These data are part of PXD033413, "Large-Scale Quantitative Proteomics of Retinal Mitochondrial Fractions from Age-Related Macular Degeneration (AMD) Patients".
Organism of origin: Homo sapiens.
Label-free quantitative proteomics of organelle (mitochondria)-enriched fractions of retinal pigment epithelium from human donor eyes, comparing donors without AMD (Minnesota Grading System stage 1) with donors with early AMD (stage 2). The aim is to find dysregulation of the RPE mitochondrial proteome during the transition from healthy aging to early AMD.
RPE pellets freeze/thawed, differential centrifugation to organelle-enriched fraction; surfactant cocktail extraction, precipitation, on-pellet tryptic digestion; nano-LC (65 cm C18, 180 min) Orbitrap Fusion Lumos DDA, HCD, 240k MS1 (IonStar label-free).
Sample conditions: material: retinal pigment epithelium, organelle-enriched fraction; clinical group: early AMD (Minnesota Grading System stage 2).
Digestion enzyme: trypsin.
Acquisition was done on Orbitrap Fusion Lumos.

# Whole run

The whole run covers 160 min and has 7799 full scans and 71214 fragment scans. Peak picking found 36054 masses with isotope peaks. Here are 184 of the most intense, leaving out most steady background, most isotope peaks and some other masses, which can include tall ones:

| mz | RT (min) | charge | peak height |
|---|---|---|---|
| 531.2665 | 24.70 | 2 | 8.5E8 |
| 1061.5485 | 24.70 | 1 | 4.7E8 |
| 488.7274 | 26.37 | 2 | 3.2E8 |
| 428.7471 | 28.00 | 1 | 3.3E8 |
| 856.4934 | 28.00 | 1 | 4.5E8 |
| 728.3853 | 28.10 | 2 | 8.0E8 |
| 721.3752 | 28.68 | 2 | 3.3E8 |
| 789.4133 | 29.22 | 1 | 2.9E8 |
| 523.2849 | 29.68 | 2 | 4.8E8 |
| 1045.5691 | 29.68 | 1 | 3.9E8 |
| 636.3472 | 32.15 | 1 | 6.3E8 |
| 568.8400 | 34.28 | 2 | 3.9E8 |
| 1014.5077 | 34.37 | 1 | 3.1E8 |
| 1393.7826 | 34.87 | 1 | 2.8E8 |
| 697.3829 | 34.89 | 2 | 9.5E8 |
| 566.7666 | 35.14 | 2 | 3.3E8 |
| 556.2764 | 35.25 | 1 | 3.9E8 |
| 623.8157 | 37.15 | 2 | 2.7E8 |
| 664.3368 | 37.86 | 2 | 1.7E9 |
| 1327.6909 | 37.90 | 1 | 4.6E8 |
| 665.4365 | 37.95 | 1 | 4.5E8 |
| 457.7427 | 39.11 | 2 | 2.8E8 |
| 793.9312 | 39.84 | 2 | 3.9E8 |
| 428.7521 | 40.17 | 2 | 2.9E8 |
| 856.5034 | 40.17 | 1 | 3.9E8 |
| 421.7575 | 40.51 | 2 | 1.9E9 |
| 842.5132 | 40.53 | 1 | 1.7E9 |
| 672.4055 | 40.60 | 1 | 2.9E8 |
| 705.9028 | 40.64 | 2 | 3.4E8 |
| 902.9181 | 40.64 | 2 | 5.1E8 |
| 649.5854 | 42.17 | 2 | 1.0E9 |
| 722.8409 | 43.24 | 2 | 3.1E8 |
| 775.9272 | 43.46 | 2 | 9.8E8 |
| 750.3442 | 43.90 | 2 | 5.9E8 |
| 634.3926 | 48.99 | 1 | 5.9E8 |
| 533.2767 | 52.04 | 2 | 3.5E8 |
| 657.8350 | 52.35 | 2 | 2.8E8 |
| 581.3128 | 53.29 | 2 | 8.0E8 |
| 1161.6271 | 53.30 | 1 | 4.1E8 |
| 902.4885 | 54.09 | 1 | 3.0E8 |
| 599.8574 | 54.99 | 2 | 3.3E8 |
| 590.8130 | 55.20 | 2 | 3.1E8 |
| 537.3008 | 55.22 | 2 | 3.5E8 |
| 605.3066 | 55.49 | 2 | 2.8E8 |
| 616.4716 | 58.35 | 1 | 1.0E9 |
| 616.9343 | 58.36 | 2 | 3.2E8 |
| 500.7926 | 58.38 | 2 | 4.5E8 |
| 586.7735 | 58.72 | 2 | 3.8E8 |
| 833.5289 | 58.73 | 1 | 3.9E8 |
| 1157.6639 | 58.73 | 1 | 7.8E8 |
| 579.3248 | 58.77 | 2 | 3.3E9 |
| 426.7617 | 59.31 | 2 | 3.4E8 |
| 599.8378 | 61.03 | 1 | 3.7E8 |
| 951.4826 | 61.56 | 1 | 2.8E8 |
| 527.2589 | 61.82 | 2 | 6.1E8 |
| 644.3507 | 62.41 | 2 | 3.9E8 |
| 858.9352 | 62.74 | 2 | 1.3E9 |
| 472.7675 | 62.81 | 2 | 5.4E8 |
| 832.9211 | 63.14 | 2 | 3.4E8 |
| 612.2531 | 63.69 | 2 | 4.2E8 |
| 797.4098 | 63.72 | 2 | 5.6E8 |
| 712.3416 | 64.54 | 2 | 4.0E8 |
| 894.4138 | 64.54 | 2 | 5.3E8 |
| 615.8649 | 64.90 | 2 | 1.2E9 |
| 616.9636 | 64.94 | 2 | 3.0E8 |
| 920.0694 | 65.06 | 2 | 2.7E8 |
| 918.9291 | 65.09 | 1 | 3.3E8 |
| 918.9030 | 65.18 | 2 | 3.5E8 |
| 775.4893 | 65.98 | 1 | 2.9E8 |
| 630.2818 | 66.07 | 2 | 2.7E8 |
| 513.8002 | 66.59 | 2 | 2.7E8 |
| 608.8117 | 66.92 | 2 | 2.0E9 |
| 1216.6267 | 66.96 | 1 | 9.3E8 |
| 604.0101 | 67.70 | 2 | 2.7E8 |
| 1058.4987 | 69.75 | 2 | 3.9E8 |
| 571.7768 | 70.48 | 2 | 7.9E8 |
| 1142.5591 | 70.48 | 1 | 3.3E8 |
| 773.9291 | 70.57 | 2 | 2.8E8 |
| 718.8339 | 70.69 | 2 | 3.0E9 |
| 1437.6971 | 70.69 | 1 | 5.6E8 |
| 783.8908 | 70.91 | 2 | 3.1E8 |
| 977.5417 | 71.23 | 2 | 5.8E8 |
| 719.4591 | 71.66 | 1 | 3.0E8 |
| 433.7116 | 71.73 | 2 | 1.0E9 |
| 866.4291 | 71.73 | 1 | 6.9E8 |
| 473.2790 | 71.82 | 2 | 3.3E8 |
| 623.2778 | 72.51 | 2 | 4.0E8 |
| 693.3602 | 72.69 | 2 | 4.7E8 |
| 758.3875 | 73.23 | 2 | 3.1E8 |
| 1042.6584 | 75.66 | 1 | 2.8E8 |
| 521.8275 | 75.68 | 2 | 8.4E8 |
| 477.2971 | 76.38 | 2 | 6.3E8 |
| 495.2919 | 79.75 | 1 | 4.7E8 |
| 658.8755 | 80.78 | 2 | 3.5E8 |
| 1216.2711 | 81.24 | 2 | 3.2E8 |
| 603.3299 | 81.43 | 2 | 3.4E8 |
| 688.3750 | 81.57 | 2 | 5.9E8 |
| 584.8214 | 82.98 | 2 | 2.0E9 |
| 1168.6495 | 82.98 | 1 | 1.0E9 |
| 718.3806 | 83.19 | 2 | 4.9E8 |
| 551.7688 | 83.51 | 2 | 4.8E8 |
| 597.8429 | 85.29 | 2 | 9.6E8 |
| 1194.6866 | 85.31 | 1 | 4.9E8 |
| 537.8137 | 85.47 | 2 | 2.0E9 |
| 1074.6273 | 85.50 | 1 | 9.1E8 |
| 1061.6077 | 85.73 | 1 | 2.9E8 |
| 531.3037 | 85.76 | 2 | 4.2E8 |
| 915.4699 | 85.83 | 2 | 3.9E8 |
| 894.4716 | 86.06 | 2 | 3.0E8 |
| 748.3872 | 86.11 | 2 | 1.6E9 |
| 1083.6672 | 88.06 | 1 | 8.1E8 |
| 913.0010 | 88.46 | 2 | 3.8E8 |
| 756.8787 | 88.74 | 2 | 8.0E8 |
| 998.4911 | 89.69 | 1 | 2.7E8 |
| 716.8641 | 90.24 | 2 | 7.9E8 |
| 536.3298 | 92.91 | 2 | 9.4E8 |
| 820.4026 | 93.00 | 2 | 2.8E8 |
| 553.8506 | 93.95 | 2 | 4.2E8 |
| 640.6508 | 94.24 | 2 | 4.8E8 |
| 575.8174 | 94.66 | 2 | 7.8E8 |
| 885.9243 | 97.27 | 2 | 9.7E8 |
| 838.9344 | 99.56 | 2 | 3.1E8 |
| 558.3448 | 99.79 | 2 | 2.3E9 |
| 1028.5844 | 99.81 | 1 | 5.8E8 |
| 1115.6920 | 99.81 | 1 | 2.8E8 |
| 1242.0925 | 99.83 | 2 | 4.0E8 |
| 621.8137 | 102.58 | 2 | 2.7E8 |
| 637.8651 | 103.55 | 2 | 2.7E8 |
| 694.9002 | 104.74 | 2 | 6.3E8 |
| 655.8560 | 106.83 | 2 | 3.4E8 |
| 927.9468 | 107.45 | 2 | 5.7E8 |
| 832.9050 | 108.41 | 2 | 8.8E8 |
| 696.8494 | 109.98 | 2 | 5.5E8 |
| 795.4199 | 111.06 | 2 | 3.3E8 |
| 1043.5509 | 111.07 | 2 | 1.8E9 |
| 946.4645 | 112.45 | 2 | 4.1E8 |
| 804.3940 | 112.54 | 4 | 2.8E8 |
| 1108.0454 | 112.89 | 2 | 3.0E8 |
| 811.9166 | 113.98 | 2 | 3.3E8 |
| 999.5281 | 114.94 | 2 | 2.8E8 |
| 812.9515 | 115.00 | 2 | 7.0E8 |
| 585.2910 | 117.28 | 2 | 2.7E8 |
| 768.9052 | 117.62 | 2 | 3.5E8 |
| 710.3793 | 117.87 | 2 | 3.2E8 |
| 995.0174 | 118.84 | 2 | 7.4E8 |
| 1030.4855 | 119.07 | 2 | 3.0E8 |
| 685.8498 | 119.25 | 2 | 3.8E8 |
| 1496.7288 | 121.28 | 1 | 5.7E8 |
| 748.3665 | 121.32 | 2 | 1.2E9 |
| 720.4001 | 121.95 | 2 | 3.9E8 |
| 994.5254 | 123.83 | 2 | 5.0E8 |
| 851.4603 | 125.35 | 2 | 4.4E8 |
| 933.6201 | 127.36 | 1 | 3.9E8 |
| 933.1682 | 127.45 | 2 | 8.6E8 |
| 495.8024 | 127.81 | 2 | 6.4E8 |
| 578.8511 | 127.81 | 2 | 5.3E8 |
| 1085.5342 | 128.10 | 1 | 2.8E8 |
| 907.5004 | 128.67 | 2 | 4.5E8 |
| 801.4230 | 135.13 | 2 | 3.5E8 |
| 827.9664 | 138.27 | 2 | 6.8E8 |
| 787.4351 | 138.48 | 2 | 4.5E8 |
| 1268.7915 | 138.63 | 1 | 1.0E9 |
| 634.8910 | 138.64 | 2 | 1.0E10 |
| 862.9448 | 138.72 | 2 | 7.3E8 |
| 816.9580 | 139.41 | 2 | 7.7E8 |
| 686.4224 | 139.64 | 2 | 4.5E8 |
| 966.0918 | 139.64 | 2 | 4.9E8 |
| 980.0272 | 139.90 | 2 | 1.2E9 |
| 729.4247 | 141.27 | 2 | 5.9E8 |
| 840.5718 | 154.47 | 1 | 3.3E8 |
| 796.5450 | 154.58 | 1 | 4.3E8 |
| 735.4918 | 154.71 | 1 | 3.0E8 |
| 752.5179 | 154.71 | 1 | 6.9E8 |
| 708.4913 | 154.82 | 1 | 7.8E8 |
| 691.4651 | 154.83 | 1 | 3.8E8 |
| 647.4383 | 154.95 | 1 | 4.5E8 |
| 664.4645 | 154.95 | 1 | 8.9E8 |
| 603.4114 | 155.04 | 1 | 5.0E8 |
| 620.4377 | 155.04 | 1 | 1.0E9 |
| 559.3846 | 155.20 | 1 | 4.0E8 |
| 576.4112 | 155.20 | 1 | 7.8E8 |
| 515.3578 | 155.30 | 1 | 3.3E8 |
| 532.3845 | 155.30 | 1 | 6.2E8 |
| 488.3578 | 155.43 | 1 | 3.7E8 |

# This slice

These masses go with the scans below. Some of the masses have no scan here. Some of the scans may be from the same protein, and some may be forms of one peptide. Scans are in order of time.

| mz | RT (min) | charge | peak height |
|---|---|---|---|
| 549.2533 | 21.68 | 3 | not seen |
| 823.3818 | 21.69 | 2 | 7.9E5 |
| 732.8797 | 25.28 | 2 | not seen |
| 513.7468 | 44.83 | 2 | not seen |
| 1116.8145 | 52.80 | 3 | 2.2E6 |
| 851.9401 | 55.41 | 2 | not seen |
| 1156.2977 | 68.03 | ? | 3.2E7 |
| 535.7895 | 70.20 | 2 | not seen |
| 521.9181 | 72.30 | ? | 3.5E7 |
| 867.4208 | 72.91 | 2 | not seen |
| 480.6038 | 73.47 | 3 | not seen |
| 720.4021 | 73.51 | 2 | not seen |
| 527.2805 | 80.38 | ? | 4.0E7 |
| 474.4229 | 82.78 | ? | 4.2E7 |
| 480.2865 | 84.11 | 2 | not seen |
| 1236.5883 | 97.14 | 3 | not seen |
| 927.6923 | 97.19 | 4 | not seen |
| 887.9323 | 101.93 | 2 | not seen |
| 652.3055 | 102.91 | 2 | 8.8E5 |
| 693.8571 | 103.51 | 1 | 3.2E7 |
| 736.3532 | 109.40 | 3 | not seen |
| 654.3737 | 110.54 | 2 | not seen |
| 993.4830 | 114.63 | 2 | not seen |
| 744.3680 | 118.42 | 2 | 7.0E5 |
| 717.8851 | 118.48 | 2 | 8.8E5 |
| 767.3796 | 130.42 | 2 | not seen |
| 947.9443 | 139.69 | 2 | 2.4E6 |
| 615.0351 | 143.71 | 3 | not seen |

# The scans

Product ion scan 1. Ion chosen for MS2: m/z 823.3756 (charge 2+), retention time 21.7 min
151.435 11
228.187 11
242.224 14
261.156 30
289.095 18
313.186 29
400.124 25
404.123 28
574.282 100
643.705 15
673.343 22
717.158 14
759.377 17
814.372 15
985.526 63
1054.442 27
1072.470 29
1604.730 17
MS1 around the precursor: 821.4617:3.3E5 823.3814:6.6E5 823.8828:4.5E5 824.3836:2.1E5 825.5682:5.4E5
Peptide call: EQC(+57.02)QDPSKVPSENK
Estimated probability: 0.90
Protein: Nicastrin (NCSTN, Q92542)
Ion assignments: {"261.156": "y2", "289.095": "internal QC(+57.02)", "313.186": "internal PSK", "400.124": "b3-H2O", "404.123": "internal C(+57.02)QD", "574.282": "y5", "673.343": "y6", "814.372": "prec-H2O(2+)", "985.526": "y9", "1054.442": "b9-H2O", "1072.470": "b9"}

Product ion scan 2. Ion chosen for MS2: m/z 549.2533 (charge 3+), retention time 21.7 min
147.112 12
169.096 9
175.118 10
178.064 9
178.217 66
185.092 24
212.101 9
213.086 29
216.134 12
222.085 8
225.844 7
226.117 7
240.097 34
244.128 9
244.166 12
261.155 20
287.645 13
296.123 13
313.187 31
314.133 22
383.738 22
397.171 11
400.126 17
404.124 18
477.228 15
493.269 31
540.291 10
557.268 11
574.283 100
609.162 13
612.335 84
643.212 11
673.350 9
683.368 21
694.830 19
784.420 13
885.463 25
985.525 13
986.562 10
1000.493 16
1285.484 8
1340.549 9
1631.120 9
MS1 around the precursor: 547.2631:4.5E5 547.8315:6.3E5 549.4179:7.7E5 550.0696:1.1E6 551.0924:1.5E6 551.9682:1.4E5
Same neutral mass as scan 1, in a different charge state and at about the same time. Recurring here: scan 1's y2, y5, y6 and y9.
Peptide call: EQC(+57.02)QDPSKVPSENK
Estimated probability: 0.99
Protein: Nicastrin (NCSTN, Q92542)
Ion assignments: {"147.112": "y1", "240.097": "b2-H2O", "244.128": "y2-NH3", "261.155": "y2", "287.645": "y5(2+)", "296.123": "internal PSE-H2O", "313.187": "internal PSK", "314.133": "internal PSE", "400.126": "b3-H2O", "404.124": "internal C(+57.02)QD", "477.228": "y4", "493.269": "y9(2+)", "574.283": "y5", "643.212": "b5-H2O", "673.350": "y6", "694.830": "y12(2+)", "784.420": "y7-NH3", "985.525": "y9"}

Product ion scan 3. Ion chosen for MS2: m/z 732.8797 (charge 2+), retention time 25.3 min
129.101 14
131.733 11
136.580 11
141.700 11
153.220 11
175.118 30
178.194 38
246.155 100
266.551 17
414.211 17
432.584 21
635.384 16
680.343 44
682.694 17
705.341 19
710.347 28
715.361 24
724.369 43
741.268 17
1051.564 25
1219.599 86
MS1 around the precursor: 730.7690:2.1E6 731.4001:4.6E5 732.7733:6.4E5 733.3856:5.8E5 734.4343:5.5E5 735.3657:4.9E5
Peptide call: RQEPAQPPISDAR
Estimated probability: 0.90
Protein: Actin-binding protein WASF3 (WASF3, Q9UPY6)
Ion assignments: {"175.118": "y1", "246.155": "y2", "414.211": "b3", "710.347": "b6", "724.369": "prec-NH3(2+)", "1051.564": "y10", "1219.599": "b11"}

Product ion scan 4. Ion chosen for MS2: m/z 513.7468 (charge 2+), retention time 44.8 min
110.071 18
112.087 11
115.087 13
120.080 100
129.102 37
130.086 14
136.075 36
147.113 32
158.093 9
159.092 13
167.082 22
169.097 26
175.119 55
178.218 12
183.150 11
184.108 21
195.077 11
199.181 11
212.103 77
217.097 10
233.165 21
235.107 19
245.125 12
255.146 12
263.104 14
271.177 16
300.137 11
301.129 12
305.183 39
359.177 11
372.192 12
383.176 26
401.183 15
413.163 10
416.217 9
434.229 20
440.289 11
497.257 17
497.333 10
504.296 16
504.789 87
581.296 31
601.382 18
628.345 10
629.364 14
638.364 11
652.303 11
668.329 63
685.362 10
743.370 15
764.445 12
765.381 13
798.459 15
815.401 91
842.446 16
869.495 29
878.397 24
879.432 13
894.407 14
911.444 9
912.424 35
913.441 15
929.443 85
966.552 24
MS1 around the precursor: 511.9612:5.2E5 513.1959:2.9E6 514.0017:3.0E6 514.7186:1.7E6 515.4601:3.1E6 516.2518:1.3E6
Peptide call: PNFSFEGTK
Estimated probability: 0.99
Protein: Large neutral amino acids transporter small subunit 1 (SLC7A5, Q01650)
Ion assignments: {"120.080": "immonium F", "129.102": "y1-H2O", "130.086": "y1-NH3", "147.113": "y1", "184.108": "a2", "195.077": "b2-NH3", "212.103": "b2", "305.183": "y3", "359.177": "b3", "416.217": "y4-H2O", "434.229": "y4", "581.296": "y5", "668.329": "y6", "815.401": "y7", "911.444": "y8-H2O", "912.424": "y8-NH3", "929.443": "y8"}

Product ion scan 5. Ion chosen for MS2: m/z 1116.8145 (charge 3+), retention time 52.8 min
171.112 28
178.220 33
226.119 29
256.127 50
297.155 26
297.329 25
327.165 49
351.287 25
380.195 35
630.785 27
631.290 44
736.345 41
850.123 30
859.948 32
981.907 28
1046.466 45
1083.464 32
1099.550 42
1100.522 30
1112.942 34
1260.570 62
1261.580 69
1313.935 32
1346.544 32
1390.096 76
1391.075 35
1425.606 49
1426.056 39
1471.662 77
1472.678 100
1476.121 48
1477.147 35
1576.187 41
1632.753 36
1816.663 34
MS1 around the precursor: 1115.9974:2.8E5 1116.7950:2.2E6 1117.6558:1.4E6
Peptide call: TPGAATASASGAAEDGAC(+57.02)GC(+57.02)LPN(+0.98)PGTFEEC(+57.02)HRK
Estimated probability: 0.35
Runners-up: none of these, 0.65
Protein: Mitochondrial import receptor subunit TOM40 homolog (TOMM40, O96008), if the peptide is right
Ion assignments: {"171.112": "a2", "226.119": "internal PGA", "256.127": "b3", "297.155": "internal PGAA", "327.165": "b4", "380.195": "b5-H2O", "630.785": "y10(2+)", "981.907": "y16(2+)", "1260.570": "y10", "1261.580": "y10+i", "1346.544": "y25(2+)", "1390.096": "y26(2+)", "1425.606": "y27(2+)", "1472.678": "y12", "1476.121": "y28(2+)"}

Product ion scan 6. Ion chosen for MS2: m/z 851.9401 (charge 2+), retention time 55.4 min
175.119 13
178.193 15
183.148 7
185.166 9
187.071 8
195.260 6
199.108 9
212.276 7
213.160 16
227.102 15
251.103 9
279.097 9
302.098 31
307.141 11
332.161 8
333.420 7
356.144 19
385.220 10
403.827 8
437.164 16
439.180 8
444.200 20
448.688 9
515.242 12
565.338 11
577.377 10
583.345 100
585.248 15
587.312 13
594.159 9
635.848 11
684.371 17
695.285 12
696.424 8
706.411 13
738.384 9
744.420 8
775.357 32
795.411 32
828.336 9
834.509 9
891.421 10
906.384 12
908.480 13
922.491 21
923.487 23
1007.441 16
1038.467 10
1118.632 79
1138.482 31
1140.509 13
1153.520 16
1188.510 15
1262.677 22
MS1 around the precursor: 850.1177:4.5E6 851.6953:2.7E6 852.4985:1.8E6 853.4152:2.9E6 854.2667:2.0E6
Peptide call: PEETQPLLGPPGGSAPR
Estimated probability: 0.90
Protein: Solute carrier family 2, facilitated glucose transporter member 8 (SLC2A8, Q9NY64)
Ion assignments: {"175.119": "y1", "199.108": "a2", "227.102": "b2", "356.144": "b3", "439.180": "b4-H2O", "585.248": "b5", "738.384": "y8", "795.411": "y9", "908.480": "b8", "1118.632": "y12"}

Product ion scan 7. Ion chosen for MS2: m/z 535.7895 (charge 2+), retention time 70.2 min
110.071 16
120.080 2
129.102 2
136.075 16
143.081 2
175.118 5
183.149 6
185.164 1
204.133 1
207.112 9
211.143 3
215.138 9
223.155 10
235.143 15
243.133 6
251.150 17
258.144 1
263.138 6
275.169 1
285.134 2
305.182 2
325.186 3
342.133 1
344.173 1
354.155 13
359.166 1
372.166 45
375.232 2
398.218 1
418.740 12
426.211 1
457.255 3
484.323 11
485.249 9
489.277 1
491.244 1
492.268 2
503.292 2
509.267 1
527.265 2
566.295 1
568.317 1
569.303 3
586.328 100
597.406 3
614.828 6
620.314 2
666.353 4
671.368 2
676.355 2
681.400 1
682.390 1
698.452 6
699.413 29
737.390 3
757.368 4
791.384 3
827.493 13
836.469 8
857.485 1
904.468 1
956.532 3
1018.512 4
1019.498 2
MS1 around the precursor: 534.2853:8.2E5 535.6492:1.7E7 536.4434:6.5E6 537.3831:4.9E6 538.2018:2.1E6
Peptide call: SFHLPINSR
Estimated probability: 0.99
Protein: Transmembrane emp24 domain-containing protein 10 (TMED10, P49755)
Ion assignments: {"110.071": "immonium H", "120.080": "immonium F", "175.118": "y1", "183.149": "internal LP-CO", "207.112": "a2", "211.143": "internal LP", "223.155": "internal HL-CO", "251.150": "internal HL", "285.134": "internal FH", "325.186": "internal PIN", "344.173": "a3", "354.155": "b3-H2O", "359.166": "y3-NH3", "372.166": "b3", "398.218": "internal FHL", "418.740": "y7(2+)", "457.255": "a4", "485.249": "b4", "489.277": "y4", "492.268": "y8(2+)", "568.317": "y5-H2O", "569.303": "y5-NH3", "586.328": "y5", "681.400": "y6-H2O", "682.390": "y6-NH3", "699.413": "y6", "836.469": "y7"}

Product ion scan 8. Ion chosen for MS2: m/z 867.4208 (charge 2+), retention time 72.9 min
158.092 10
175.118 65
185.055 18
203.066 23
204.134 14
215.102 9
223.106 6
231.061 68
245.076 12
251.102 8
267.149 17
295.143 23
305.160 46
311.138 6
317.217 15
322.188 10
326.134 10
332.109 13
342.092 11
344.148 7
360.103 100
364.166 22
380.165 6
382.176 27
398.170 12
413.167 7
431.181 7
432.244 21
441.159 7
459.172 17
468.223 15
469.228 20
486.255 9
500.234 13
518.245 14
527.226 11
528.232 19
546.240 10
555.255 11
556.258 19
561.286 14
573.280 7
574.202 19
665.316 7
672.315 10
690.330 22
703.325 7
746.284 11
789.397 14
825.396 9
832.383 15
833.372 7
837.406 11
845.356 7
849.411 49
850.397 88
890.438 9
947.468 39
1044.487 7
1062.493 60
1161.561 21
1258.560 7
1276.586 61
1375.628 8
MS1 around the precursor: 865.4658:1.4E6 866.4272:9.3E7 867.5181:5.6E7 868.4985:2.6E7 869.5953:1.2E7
Peptide call: no reliable match

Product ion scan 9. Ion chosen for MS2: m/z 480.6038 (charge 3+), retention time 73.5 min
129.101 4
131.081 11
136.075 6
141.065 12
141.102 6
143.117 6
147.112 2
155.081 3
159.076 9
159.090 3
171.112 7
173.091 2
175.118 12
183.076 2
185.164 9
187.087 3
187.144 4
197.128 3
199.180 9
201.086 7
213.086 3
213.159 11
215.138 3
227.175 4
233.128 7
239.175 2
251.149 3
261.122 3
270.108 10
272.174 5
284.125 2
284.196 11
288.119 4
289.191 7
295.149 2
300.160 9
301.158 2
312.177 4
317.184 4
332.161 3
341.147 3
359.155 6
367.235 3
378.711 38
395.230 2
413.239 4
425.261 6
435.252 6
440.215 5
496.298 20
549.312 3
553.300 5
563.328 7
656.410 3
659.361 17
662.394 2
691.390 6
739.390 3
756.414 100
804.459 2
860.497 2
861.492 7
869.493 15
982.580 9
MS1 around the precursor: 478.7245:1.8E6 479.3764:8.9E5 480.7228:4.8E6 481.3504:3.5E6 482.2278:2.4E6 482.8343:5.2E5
Peptide call: GTEAVIIPYALHR
Estimated probability: 0.99
Protein: Cytochrome P450 4V2 (CYP4V2, Q6ZWL3)
Ion assignments: {"131.081": "a2", "136.075": "immonium Y", "141.065": "b2-H2O", "143.117": "internal AV-CO", "159.076": "b2", "171.112": "internal AV", "173.091": "internal EA-CO", "175.118": "y1", "183.076": "internal EA-H2O", "185.164": "internal VI-CO", "199.180": "internal II-CO", "201.086": "internal EA", "213.159": "internal VI", "227.175": "internal II", "233.128": "internal PY-CO", "251.149": "internal LH", "261.122": "internal PY", "270.108": "b3-H2O", "284.196": "internal AVI", "288.119": "b3", "295.149": "y2-NH3", "312.177": "y2", "332.161": "internal PYA", "341.147": "b4-H2O", "359.155": "b4", "378.711": "y6(2+)", "413.239": "internal EAVI", "425.261": "y3", "435.252": "y7(2+)", "440.215": "b5-H2O", "496.298": "y4", "553.300": "b6-H2O", "659.361": "y5", "739.390": "y6-NH3", "756.414": "y6", "869.493": "y7", "982.580": "y8"}

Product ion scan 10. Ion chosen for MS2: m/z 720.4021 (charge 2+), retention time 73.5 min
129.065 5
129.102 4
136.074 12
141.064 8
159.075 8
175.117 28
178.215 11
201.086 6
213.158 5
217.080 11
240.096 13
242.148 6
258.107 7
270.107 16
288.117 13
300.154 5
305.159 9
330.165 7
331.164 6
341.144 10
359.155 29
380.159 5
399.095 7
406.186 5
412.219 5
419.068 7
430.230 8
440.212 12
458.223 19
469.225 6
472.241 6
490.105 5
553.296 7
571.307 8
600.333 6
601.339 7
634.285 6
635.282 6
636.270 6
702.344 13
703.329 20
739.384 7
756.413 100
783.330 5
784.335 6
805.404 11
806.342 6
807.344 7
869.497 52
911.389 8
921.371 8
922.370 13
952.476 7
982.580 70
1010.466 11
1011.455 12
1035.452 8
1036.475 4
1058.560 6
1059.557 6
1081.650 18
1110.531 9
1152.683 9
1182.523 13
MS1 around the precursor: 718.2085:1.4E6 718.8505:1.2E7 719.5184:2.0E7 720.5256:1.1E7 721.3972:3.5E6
The same neutral mass as scan 9, in a different charge state and at about the same time. Recurring here: that scan's b2, b3, b4, y1, y6, y7 and y8.
Peptide call: GTEAVIIPYALHR
Estimated probability: 0.99
Protein: Cytochrome P450 4V2 (CYP4V2, Q6ZWL3)
Ion assignments: {"136.074": "immonium Y", "141.064": "b2-H2O", "159.075": "b2", "175.117": "y1", "201.086": "internal EA", "213.158": "internal VI", "270.107": "b3-H2O", "288.117": "b3", "300.154": "internal EAV", "341.144": "b4-H2O", "359.155": "b4", "430.230": "a5", "440.212": "b5-H2O", "458.223": "b5", "553.296": "b6-H2O", "571.307": "b6", "739.384": "y6-NH3", "756.413": "y6", "869.497": "y7", "982.580": "y8", "1081.650": "y9", "1152.683": "y10"}

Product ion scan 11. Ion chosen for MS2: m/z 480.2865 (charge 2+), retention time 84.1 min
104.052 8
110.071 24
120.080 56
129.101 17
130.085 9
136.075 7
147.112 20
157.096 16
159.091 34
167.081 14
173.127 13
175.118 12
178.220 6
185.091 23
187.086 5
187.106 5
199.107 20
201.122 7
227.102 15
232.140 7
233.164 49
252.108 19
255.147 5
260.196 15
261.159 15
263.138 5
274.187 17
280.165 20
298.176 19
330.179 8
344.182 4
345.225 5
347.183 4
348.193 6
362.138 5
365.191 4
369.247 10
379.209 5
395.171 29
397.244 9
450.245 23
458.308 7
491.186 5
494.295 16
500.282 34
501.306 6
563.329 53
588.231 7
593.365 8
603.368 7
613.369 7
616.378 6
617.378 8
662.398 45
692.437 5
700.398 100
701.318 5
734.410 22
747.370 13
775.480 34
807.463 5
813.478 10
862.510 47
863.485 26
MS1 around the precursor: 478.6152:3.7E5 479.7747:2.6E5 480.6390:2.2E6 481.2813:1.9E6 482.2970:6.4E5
Peptide call: PSLVIAFGR
Estimated probability: 0.99
Protein: Lysosome-associated membrane glycoprotein 1 (LAMP1, P11279)
Ion assignments: {"120.080": "immonium F", "157.096": "a2", "167.081": "b2-H2O", "175.118": "y1", "185.091": "b2", "232.140": "y2", "280.165": "b3-H2O", "298.176": "b3", "369.247": "a4", "379.209": "y3", "397.244": "b4", "450.245": "y4", "563.329": "y5", "662.398": "y6", "775.480": "y7", "862.510": "y8"}

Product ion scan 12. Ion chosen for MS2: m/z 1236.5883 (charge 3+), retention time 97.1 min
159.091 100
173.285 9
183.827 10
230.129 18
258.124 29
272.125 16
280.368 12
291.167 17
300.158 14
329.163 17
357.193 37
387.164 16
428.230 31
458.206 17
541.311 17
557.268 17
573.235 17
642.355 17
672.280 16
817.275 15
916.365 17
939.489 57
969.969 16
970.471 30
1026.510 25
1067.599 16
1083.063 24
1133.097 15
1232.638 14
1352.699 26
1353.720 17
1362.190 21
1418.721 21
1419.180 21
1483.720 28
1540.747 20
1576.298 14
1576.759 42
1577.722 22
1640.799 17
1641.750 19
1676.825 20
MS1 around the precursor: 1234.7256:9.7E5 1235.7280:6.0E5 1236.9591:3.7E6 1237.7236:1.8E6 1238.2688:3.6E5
Peptide call: VAWAEADENEEEAVILAQEEEGVEKPAETHLSGK
Estimated probability: 0.90
Protein: DDRGK domain-containing protein 1 (DDRGK1, Q96HY6)
Ion assignments: {"159.091": "immonium W", "230.129": "internal AW-CO", "258.124": "internal AW", "272.125": "internal AEA", "291.167": "y3", "300.158": "internal EAV", "329.163": "internal AWA", "357.193": "b3", "387.164": "internal WAE", "428.230": "b4", "458.206": "internal AWAE", "541.311": "y5", "557.268": "b5", "642.355": "y6", "939.489": "y9", "969.969": "y18(2+)", "970.471": "y18(2+)+i", "1026.510": "y19(2+)", "1067.599": "y10", "1083.063": "y20(2+)", "1232.638": "y23(2+)", "1352.699": "y13", "1418.721": "y26(2+)", "1540.747": "y28(2+)", "1640.799": "y30(2+)"}

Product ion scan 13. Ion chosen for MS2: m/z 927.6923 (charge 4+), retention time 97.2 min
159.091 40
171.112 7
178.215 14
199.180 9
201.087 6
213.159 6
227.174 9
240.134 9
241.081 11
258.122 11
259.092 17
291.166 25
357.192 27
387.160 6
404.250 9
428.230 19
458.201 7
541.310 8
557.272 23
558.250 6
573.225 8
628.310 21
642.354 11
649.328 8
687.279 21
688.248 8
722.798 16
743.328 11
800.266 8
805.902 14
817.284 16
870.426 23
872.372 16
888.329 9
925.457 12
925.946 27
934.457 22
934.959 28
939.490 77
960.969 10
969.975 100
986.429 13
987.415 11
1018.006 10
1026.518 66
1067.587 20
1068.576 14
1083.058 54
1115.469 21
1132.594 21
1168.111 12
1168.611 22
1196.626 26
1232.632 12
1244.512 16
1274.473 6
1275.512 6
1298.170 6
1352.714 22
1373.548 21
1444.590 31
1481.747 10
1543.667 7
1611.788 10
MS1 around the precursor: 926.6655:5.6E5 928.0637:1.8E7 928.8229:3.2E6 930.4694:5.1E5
Same neutral mass as scan 12, in a different charge state and at about the same time. Recurring here: that scan's y6, y9, y10, y13, y18(2+), y19(2+), y20(2+) and y23(2+).
Peptide call: VAWAEADENEEEAVILAQEEEGVEKPAETHLSGK
Estimated probability: 0.99
Protein: DDRGK domain-containing protein 1 (DDRGK1, Q96HY6)
Ion assignments: {"159.091": "immonium W", "171.112": "b2", "199.180": "internal IL-CO", "201.087": "internal AE", "213.159": "internal VI", "227.174": "internal IL", "241.081": "internal EE-H2O", "258.122": "internal AW", "259.092": "internal EE", "291.166": "y3", "357.192": "b3", "404.250": "y4", "428.230": "b4", "458.201": "internal AWAE", "541.310": "y5", "557.272": "b5", "628.310": "b6", "642.354": "y6", "649.328": "internal PAETHL", "743.328": "b7", "805.902": "y15(2+)", "870.426": "y16(2+)", "872.372": "b8", "925.457": "y17-H2O(2+)", "925.946": "y17-NH3(2+)", "934.457": "y17(2+)", "934.959": "y17(2+)+i", "939.490": "y9", "960.969": "y18-H2O(2+)", "969.975": "y18(2+)", "986.429": "b9", "1018.006": "y19-NH3(2+)", "1026.518": "y19(2+)", "1067.587": "y10", "1083.058": "y20(2+)", "1115.469": "b10", "1132.594": "y21(2+)", "1168.111": "y22(2+)", "1168.611": "y22(2+)+i", "1196.626": "y11", "1232.632": "y23(2+)", "1244.512": "b11", "1352.714": "y13", "1373.548": "b12", "1444.590": "b13", "1481.747": "y14", "1543.667": "b14"}

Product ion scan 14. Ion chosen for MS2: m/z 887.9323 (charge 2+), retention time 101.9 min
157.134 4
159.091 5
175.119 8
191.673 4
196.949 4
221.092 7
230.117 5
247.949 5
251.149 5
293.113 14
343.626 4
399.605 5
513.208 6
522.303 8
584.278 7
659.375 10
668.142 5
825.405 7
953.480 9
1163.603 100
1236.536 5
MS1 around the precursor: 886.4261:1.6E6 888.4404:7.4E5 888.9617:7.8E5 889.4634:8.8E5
Peptide call: YEYGVPLQTSDSFLR
Estimated probability: 0.90
Protein: Tectonic-1 (TCTN1, Q2MV58)
Ion assignments: {"175.119": "y1", "221.092": "internal YG", "293.113": "b2", "522.303": "y4", "825.405": "y7", "1163.603": "y10", "1236.536": "b11-NH3"}

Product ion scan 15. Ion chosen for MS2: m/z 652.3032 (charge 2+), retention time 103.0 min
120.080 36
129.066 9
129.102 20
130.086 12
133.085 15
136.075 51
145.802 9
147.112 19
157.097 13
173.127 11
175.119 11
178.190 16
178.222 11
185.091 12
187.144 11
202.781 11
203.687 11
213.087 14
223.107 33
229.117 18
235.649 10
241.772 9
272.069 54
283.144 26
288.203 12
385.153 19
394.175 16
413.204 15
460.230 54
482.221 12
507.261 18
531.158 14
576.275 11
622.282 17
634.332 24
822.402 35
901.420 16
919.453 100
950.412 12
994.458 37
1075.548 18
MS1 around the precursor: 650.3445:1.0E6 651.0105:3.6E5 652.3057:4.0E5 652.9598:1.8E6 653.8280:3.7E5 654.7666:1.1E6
Peptide call: (-17.03)-QC(+57.02)LPSLDLSC(+57.02)K
Estimated probability: 0.99
Protein: DNA-dependent protein kinase catalytic subunit (PRKDC, P78527)
Ion assignments: {"129.102": "y1-H2O", "130.086": "y1-NH3", "147.112": "y1", "272.069": "b2", "385.153": "b3", "394.175": "y3", "413.204": "internal PSLD", "460.230": "y8(2+)", "507.261": "y4", "622.282": "y5", "822.402": "y7", "919.453": "y8"}

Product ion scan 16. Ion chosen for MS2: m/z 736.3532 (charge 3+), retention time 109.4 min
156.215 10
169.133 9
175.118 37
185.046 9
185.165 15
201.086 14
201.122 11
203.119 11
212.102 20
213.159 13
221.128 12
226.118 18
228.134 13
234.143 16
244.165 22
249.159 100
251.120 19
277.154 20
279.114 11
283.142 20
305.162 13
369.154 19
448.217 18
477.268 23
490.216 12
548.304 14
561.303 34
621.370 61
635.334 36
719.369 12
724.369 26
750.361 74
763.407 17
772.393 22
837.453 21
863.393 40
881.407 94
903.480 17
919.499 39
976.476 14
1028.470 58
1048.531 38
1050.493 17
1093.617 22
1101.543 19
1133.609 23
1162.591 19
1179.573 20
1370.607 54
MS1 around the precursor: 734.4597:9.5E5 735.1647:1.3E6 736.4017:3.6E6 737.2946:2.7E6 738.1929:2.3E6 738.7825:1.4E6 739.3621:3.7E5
Peptide call: IYFGKDIPNMFMDSAGSVSK
Estimated probability: 0.99
Protein: Erlin-2 (ERLIN2, O94905)
Ion assignments: {"212.102": "internal PN", "234.143": "y2", "249.159": "a2", "251.120": "internal MF-CO", "277.154": "b2", "279.114": "internal MF", "448.217": "internal FGKD", "477.268": "y5", "548.304": "y6", "635.334": "y7", "724.369": "b6", "750.361": "y8", "837.453": "b7", "863.393": "y9-H2O", "881.407": "y9", "1028.470": "y10", "1048.531": "b9", "1179.573": "b10", "1370.607": "y13"}

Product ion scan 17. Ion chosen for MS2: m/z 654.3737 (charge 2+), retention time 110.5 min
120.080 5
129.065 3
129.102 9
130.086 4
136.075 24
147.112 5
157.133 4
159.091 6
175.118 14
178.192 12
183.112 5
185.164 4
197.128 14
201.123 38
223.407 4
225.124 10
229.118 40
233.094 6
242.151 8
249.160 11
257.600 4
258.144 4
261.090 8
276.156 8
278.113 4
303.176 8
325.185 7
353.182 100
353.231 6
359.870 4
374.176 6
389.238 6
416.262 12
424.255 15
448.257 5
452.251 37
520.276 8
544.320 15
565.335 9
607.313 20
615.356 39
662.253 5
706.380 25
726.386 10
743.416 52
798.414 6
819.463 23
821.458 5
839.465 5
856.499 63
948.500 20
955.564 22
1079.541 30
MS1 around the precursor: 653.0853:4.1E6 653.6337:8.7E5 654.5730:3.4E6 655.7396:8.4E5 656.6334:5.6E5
Peptide call: (-17.03)-QIQVLQAQLQR
Estimated probability: 0.99
Protein: Sarcolemmal membrane-associated protein (SLMAP, Q14BN4)
Ion assignments: {"175.118": "y1", "197.128": "a2", "225.124": "b2", "242.151": "internal IQ", "303.176": "y2", "325.185": "a3", "353.182": "b3", "416.262": "y3", "424.255": "a4", "452.251": "b4", "544.320": "y4", "565.335": "b5", "615.356": "y5", "726.386": "y6-NH3", "743.416": "y6", "839.465": "y7-NH3", "856.499": "y7", "955.564": "y8"}

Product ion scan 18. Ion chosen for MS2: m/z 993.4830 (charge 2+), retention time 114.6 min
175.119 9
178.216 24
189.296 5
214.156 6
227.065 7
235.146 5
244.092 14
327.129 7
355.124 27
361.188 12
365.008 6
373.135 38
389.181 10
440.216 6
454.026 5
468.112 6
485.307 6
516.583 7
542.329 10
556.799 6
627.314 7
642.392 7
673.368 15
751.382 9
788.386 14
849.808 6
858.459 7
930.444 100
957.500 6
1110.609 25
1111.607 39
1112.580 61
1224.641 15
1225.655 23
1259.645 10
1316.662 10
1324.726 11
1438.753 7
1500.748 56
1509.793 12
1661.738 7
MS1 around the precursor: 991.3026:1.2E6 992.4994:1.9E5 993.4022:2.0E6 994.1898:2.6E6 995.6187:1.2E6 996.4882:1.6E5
Peptide call: EDQLPSGFPNIDMGPQLK
Estimated probability: 0.99
Protein: Receptor-type tyrosine-protein phosphatase S (PTPRS, Q13332)
Ion assignments: {"227.065": "b2-H2O", "355.124": "b3-H2O", "373.135": "b3", "389.181": "internal PSGF", "440.216": "internal PNID", "485.307": "y4", "542.329": "y5", "673.368": "y6", "1112.580": "y10", "1259.645": "y11", "1316.662": "y12", "1500.748": "y14"}

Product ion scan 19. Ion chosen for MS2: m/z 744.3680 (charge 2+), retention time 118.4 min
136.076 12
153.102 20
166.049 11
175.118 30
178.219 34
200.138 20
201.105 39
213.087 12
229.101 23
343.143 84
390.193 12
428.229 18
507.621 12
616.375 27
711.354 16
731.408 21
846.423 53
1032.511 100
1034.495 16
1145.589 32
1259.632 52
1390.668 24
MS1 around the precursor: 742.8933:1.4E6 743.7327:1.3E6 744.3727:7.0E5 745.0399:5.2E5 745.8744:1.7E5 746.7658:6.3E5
Peptide call: PMNIWDDIITNR
Estimated probability: 0.99
Protein: DNA-dependent protein kinase catalytic subunit (PRKDC, P78527)
Ion assignments: {"175.118": "y1", "201.105": "a2", "229.101": "b2", "343.143": "b3", "616.375": "y5", "731.408": "y6", "846.423": "y7", "1032.511": "y8", "1145.589": "y9", "1259.632": "y10", "1390.668": "y11"}

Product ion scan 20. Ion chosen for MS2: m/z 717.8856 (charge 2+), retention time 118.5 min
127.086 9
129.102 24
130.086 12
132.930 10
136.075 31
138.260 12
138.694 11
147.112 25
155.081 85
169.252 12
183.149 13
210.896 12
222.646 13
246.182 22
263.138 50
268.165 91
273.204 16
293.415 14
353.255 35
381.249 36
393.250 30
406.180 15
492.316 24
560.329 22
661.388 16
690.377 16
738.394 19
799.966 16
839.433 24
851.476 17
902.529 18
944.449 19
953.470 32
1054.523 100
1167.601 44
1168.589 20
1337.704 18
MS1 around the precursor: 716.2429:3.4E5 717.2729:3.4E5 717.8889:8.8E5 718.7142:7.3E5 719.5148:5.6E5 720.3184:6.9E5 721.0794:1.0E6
Peptide call: PGLLTNTMDVFVK
Estimated probability: 0.99
Protein: DNA-dependent protein kinase catalytic subunit (PRKDC, P78527)
Ion assignments: {"127.086": "a2", "129.102": "y1-H2O", "130.086": "y1-NH3", "147.112": "y1", "155.081": "b2", "246.182": "y2", "268.165": "b3", "353.255": "a4", "381.249": "b4", "393.250": "y3", "492.316": "y4", "738.394": "y6", "839.433": "y7", "953.470": "y8", "1054.523": "y9", "1167.601": "y10", "1337.704": "y12"}

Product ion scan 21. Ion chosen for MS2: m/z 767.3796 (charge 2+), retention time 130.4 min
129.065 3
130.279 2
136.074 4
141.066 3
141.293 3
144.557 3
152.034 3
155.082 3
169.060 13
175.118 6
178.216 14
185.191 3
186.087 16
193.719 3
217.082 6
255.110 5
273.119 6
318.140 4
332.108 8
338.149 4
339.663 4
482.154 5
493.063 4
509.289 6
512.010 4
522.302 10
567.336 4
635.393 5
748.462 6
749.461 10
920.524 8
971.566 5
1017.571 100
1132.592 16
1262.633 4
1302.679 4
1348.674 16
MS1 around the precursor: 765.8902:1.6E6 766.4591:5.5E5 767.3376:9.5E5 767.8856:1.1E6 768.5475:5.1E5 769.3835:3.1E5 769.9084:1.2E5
Peptide call: GQSEDPGS(+27.99)LLSLFR
Estimated probability: 0.85
Runners-up: none of these, 0.15
Protein: Amino acid transporter heavy chain SLC3A2 (SLC3A2, P08195)
Ion assignments: {"155.082": "internal PG", "169.060": "b2-NH3", "175.118": "y1", "186.087": "b2", "217.082": "internal SE", "255.110": "b3-H2O", "273.119": "b3", "332.108": "internal SED", "509.289": "y9(2+)", "522.302": "y4", "635.393": "y5", "748.462": "y6", "920.524": "y8", "1017.571": "y9", "1132.592": "y10", "1348.674": "y12"}

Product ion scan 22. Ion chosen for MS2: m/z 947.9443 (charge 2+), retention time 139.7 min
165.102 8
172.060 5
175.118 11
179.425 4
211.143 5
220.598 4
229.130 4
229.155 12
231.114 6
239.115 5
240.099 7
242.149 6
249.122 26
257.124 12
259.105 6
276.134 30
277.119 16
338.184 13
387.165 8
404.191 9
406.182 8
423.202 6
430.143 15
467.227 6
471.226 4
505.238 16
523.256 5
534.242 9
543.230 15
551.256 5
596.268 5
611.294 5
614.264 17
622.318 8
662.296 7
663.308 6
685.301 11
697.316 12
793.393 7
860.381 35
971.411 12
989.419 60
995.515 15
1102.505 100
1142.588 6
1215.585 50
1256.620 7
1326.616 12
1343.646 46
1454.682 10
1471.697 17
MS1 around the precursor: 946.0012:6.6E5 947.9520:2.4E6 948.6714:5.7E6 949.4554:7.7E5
Peptide call: EFFQQIIEYTEEYR
Estimated probability: 0.99
Protein: Cytochrome P450 4V2 (CYP4V2, Q6ZWL3)
Ion assignments: {"175.118": "y1", "229.130": "internal QQ-CO", "242.149": "internal QI", "249.122": "a2", "257.124": "internal QQ", "259.105": "b2-H2O", "276.134": "internal FQ", "277.119": "b2", "338.184": "y2", "404.191": "internal FQQ", "406.182": "b3-H2O", "423.202": "internal FFQ", "467.227": "y3", "534.242": "b4-H2O", "596.268": "y4", "662.296": "b5-H2O", "697.316": "y5", "793.393": "b6", "860.381": "y6", "971.411": "y7-H2O", "989.419": "y7", "1102.505": "y8", "1215.585": "y9", "1326.616": "y10-NH3", "1343.646": "y10", "1454.682": "y11-NH3", "1471.697": "y11"}

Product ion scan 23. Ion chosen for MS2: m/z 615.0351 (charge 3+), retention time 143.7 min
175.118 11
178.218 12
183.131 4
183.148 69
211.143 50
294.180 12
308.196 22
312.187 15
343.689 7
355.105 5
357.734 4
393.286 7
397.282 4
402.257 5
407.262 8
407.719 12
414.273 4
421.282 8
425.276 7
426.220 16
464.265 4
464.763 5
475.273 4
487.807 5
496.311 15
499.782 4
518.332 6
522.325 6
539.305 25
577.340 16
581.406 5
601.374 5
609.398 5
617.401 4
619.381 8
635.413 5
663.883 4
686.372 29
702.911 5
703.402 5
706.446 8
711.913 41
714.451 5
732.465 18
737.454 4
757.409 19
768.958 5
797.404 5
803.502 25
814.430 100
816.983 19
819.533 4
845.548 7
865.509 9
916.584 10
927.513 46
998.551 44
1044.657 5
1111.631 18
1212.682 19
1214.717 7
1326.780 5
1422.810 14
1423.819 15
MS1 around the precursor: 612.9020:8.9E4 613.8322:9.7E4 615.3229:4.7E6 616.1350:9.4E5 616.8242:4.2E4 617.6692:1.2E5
Peptide call: LPPLPLTLALGAFLNHR
Estimated probability: 0.99
Protein: Mitochondrial import receptor subunit TOM40 homolog (TOMM40, O96008)
Ion assignments: {"175.118": "y1", "183.148": "a2", "211.143": "b2", "308.196": "b3", "343.689": "y5(2+)", "393.286": "a4", "407.719": "y7(2+)", "421.282": "b4", "425.276": "internal LPLT", "426.220": "y3", "464.265": "y8(2+)", "496.311": "internal PLTLA", "499.782": "y9(2+)", "518.332": "b5", "522.325": "internal PLPLT", "539.305": "y4", "577.340": "y16(3+)", "609.398": "internal PLTLAL", "619.381": "internal PPLPLT", "635.413": "internal PLPLTL", "686.372": "y5", "702.911": "y13-H2O(2+)", "703.402": "y13-NH3(2+)", "711.913": "y13(2+)", "714.451": "b7-H2O", "732.465": "b7", "757.409": "y6", "797.404": "y7-NH3", "814.430": "y7", "816.983": "y15(2+)", "845.548": "b8", "865.509": "y16(2+)", "916.584": "b9", "927.513": "y8", "998.551": "y9", "1111.631": "y10", "1212.682": "y11", "1422.810": "y13", "1423.819": "y13+i"}

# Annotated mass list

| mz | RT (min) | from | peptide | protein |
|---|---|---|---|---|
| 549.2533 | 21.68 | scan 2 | EQC(+57.02)QDPSKVPSENK | NCSTN |
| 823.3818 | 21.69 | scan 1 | EQC(+57.02)QDPSKVPSENK | NCSTN |
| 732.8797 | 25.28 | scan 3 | RQEPAQPPISDAR | WASF3 |
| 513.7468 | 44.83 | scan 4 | PNFSFEGTK | SLC7A5 |
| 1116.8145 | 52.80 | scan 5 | TPGAATASASGAAEDGAC(+57.02)GC(+57.02)LPN(+0.98)PGTFEEC(+57.02)HRK (only a guess) | TOMM40, if the peptide is right |
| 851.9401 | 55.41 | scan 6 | PEETQPLLGPPGGSAPR | SLC2A8 |
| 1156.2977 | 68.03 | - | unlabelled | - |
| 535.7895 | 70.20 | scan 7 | SFHLPINSR | TMED10 |
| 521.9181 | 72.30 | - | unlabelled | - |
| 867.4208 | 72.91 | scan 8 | unlabelled | - |
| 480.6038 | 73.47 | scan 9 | GTEAVIIPYALHR | CYP4V2 |
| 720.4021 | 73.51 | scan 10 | GTEAVIIPYALHR | CYP4V2 |
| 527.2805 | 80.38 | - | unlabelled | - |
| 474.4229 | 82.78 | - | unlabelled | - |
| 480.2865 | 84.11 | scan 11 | PSLVIAFGR | LAMP1 |
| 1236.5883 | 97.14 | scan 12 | VAWAEADENEEEAVILAQEEEGVEKPAETHLSGK | DDRGK1 |
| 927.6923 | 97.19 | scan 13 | VAWAEADENEEEAVILAQEEEGVEKPAETHLSGK | DDRGK1 |
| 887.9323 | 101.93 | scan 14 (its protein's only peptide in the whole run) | YEYGVPLQTSDSFLR | TCTN1 (rests on one peptide) |
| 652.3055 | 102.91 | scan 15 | (-17.03)-QC(+57.02)LPSLDLSC(+57.02)K | PRKDC |
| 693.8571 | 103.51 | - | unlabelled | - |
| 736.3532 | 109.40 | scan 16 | IYFGKDIPNMFMDSAGSVSK | ERLIN2 |
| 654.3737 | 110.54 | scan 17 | (-17.03)-QIQVLQAQLQR | SLMAP |
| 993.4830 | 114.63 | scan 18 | EDQLPSGFPNIDMGPQLK | PTPRS |
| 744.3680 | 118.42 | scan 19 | PMNIWDDIITNR | PRKDC |
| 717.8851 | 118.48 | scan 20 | PGLLTNTMDVFVK | PRKDC |
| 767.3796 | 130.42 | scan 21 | GQSEDPGS(+27.99)LLSLFR | SLC3A2 |
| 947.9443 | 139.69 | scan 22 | EFFQQIIEYTEEYR | CYP4V2 |
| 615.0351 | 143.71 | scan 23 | LPPLPLTLALGAFLNHR | TOMM40 |

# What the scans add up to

- Scans 9, 10 and 22: 2 peptides of Cytochrome P450 4V2 (CYP4V2, Q6ZWL3). These scans cover residues 72-85 and 416-428 of its 525 residues.
- Scans 15, 19 and 20: 3 peptides of DNA-dependent protein kinase catalytic subunit (PRKDC, P78527). These scans cover residues 1498-1508, 3175-3186 and 3995-4007 of its 4128 residues.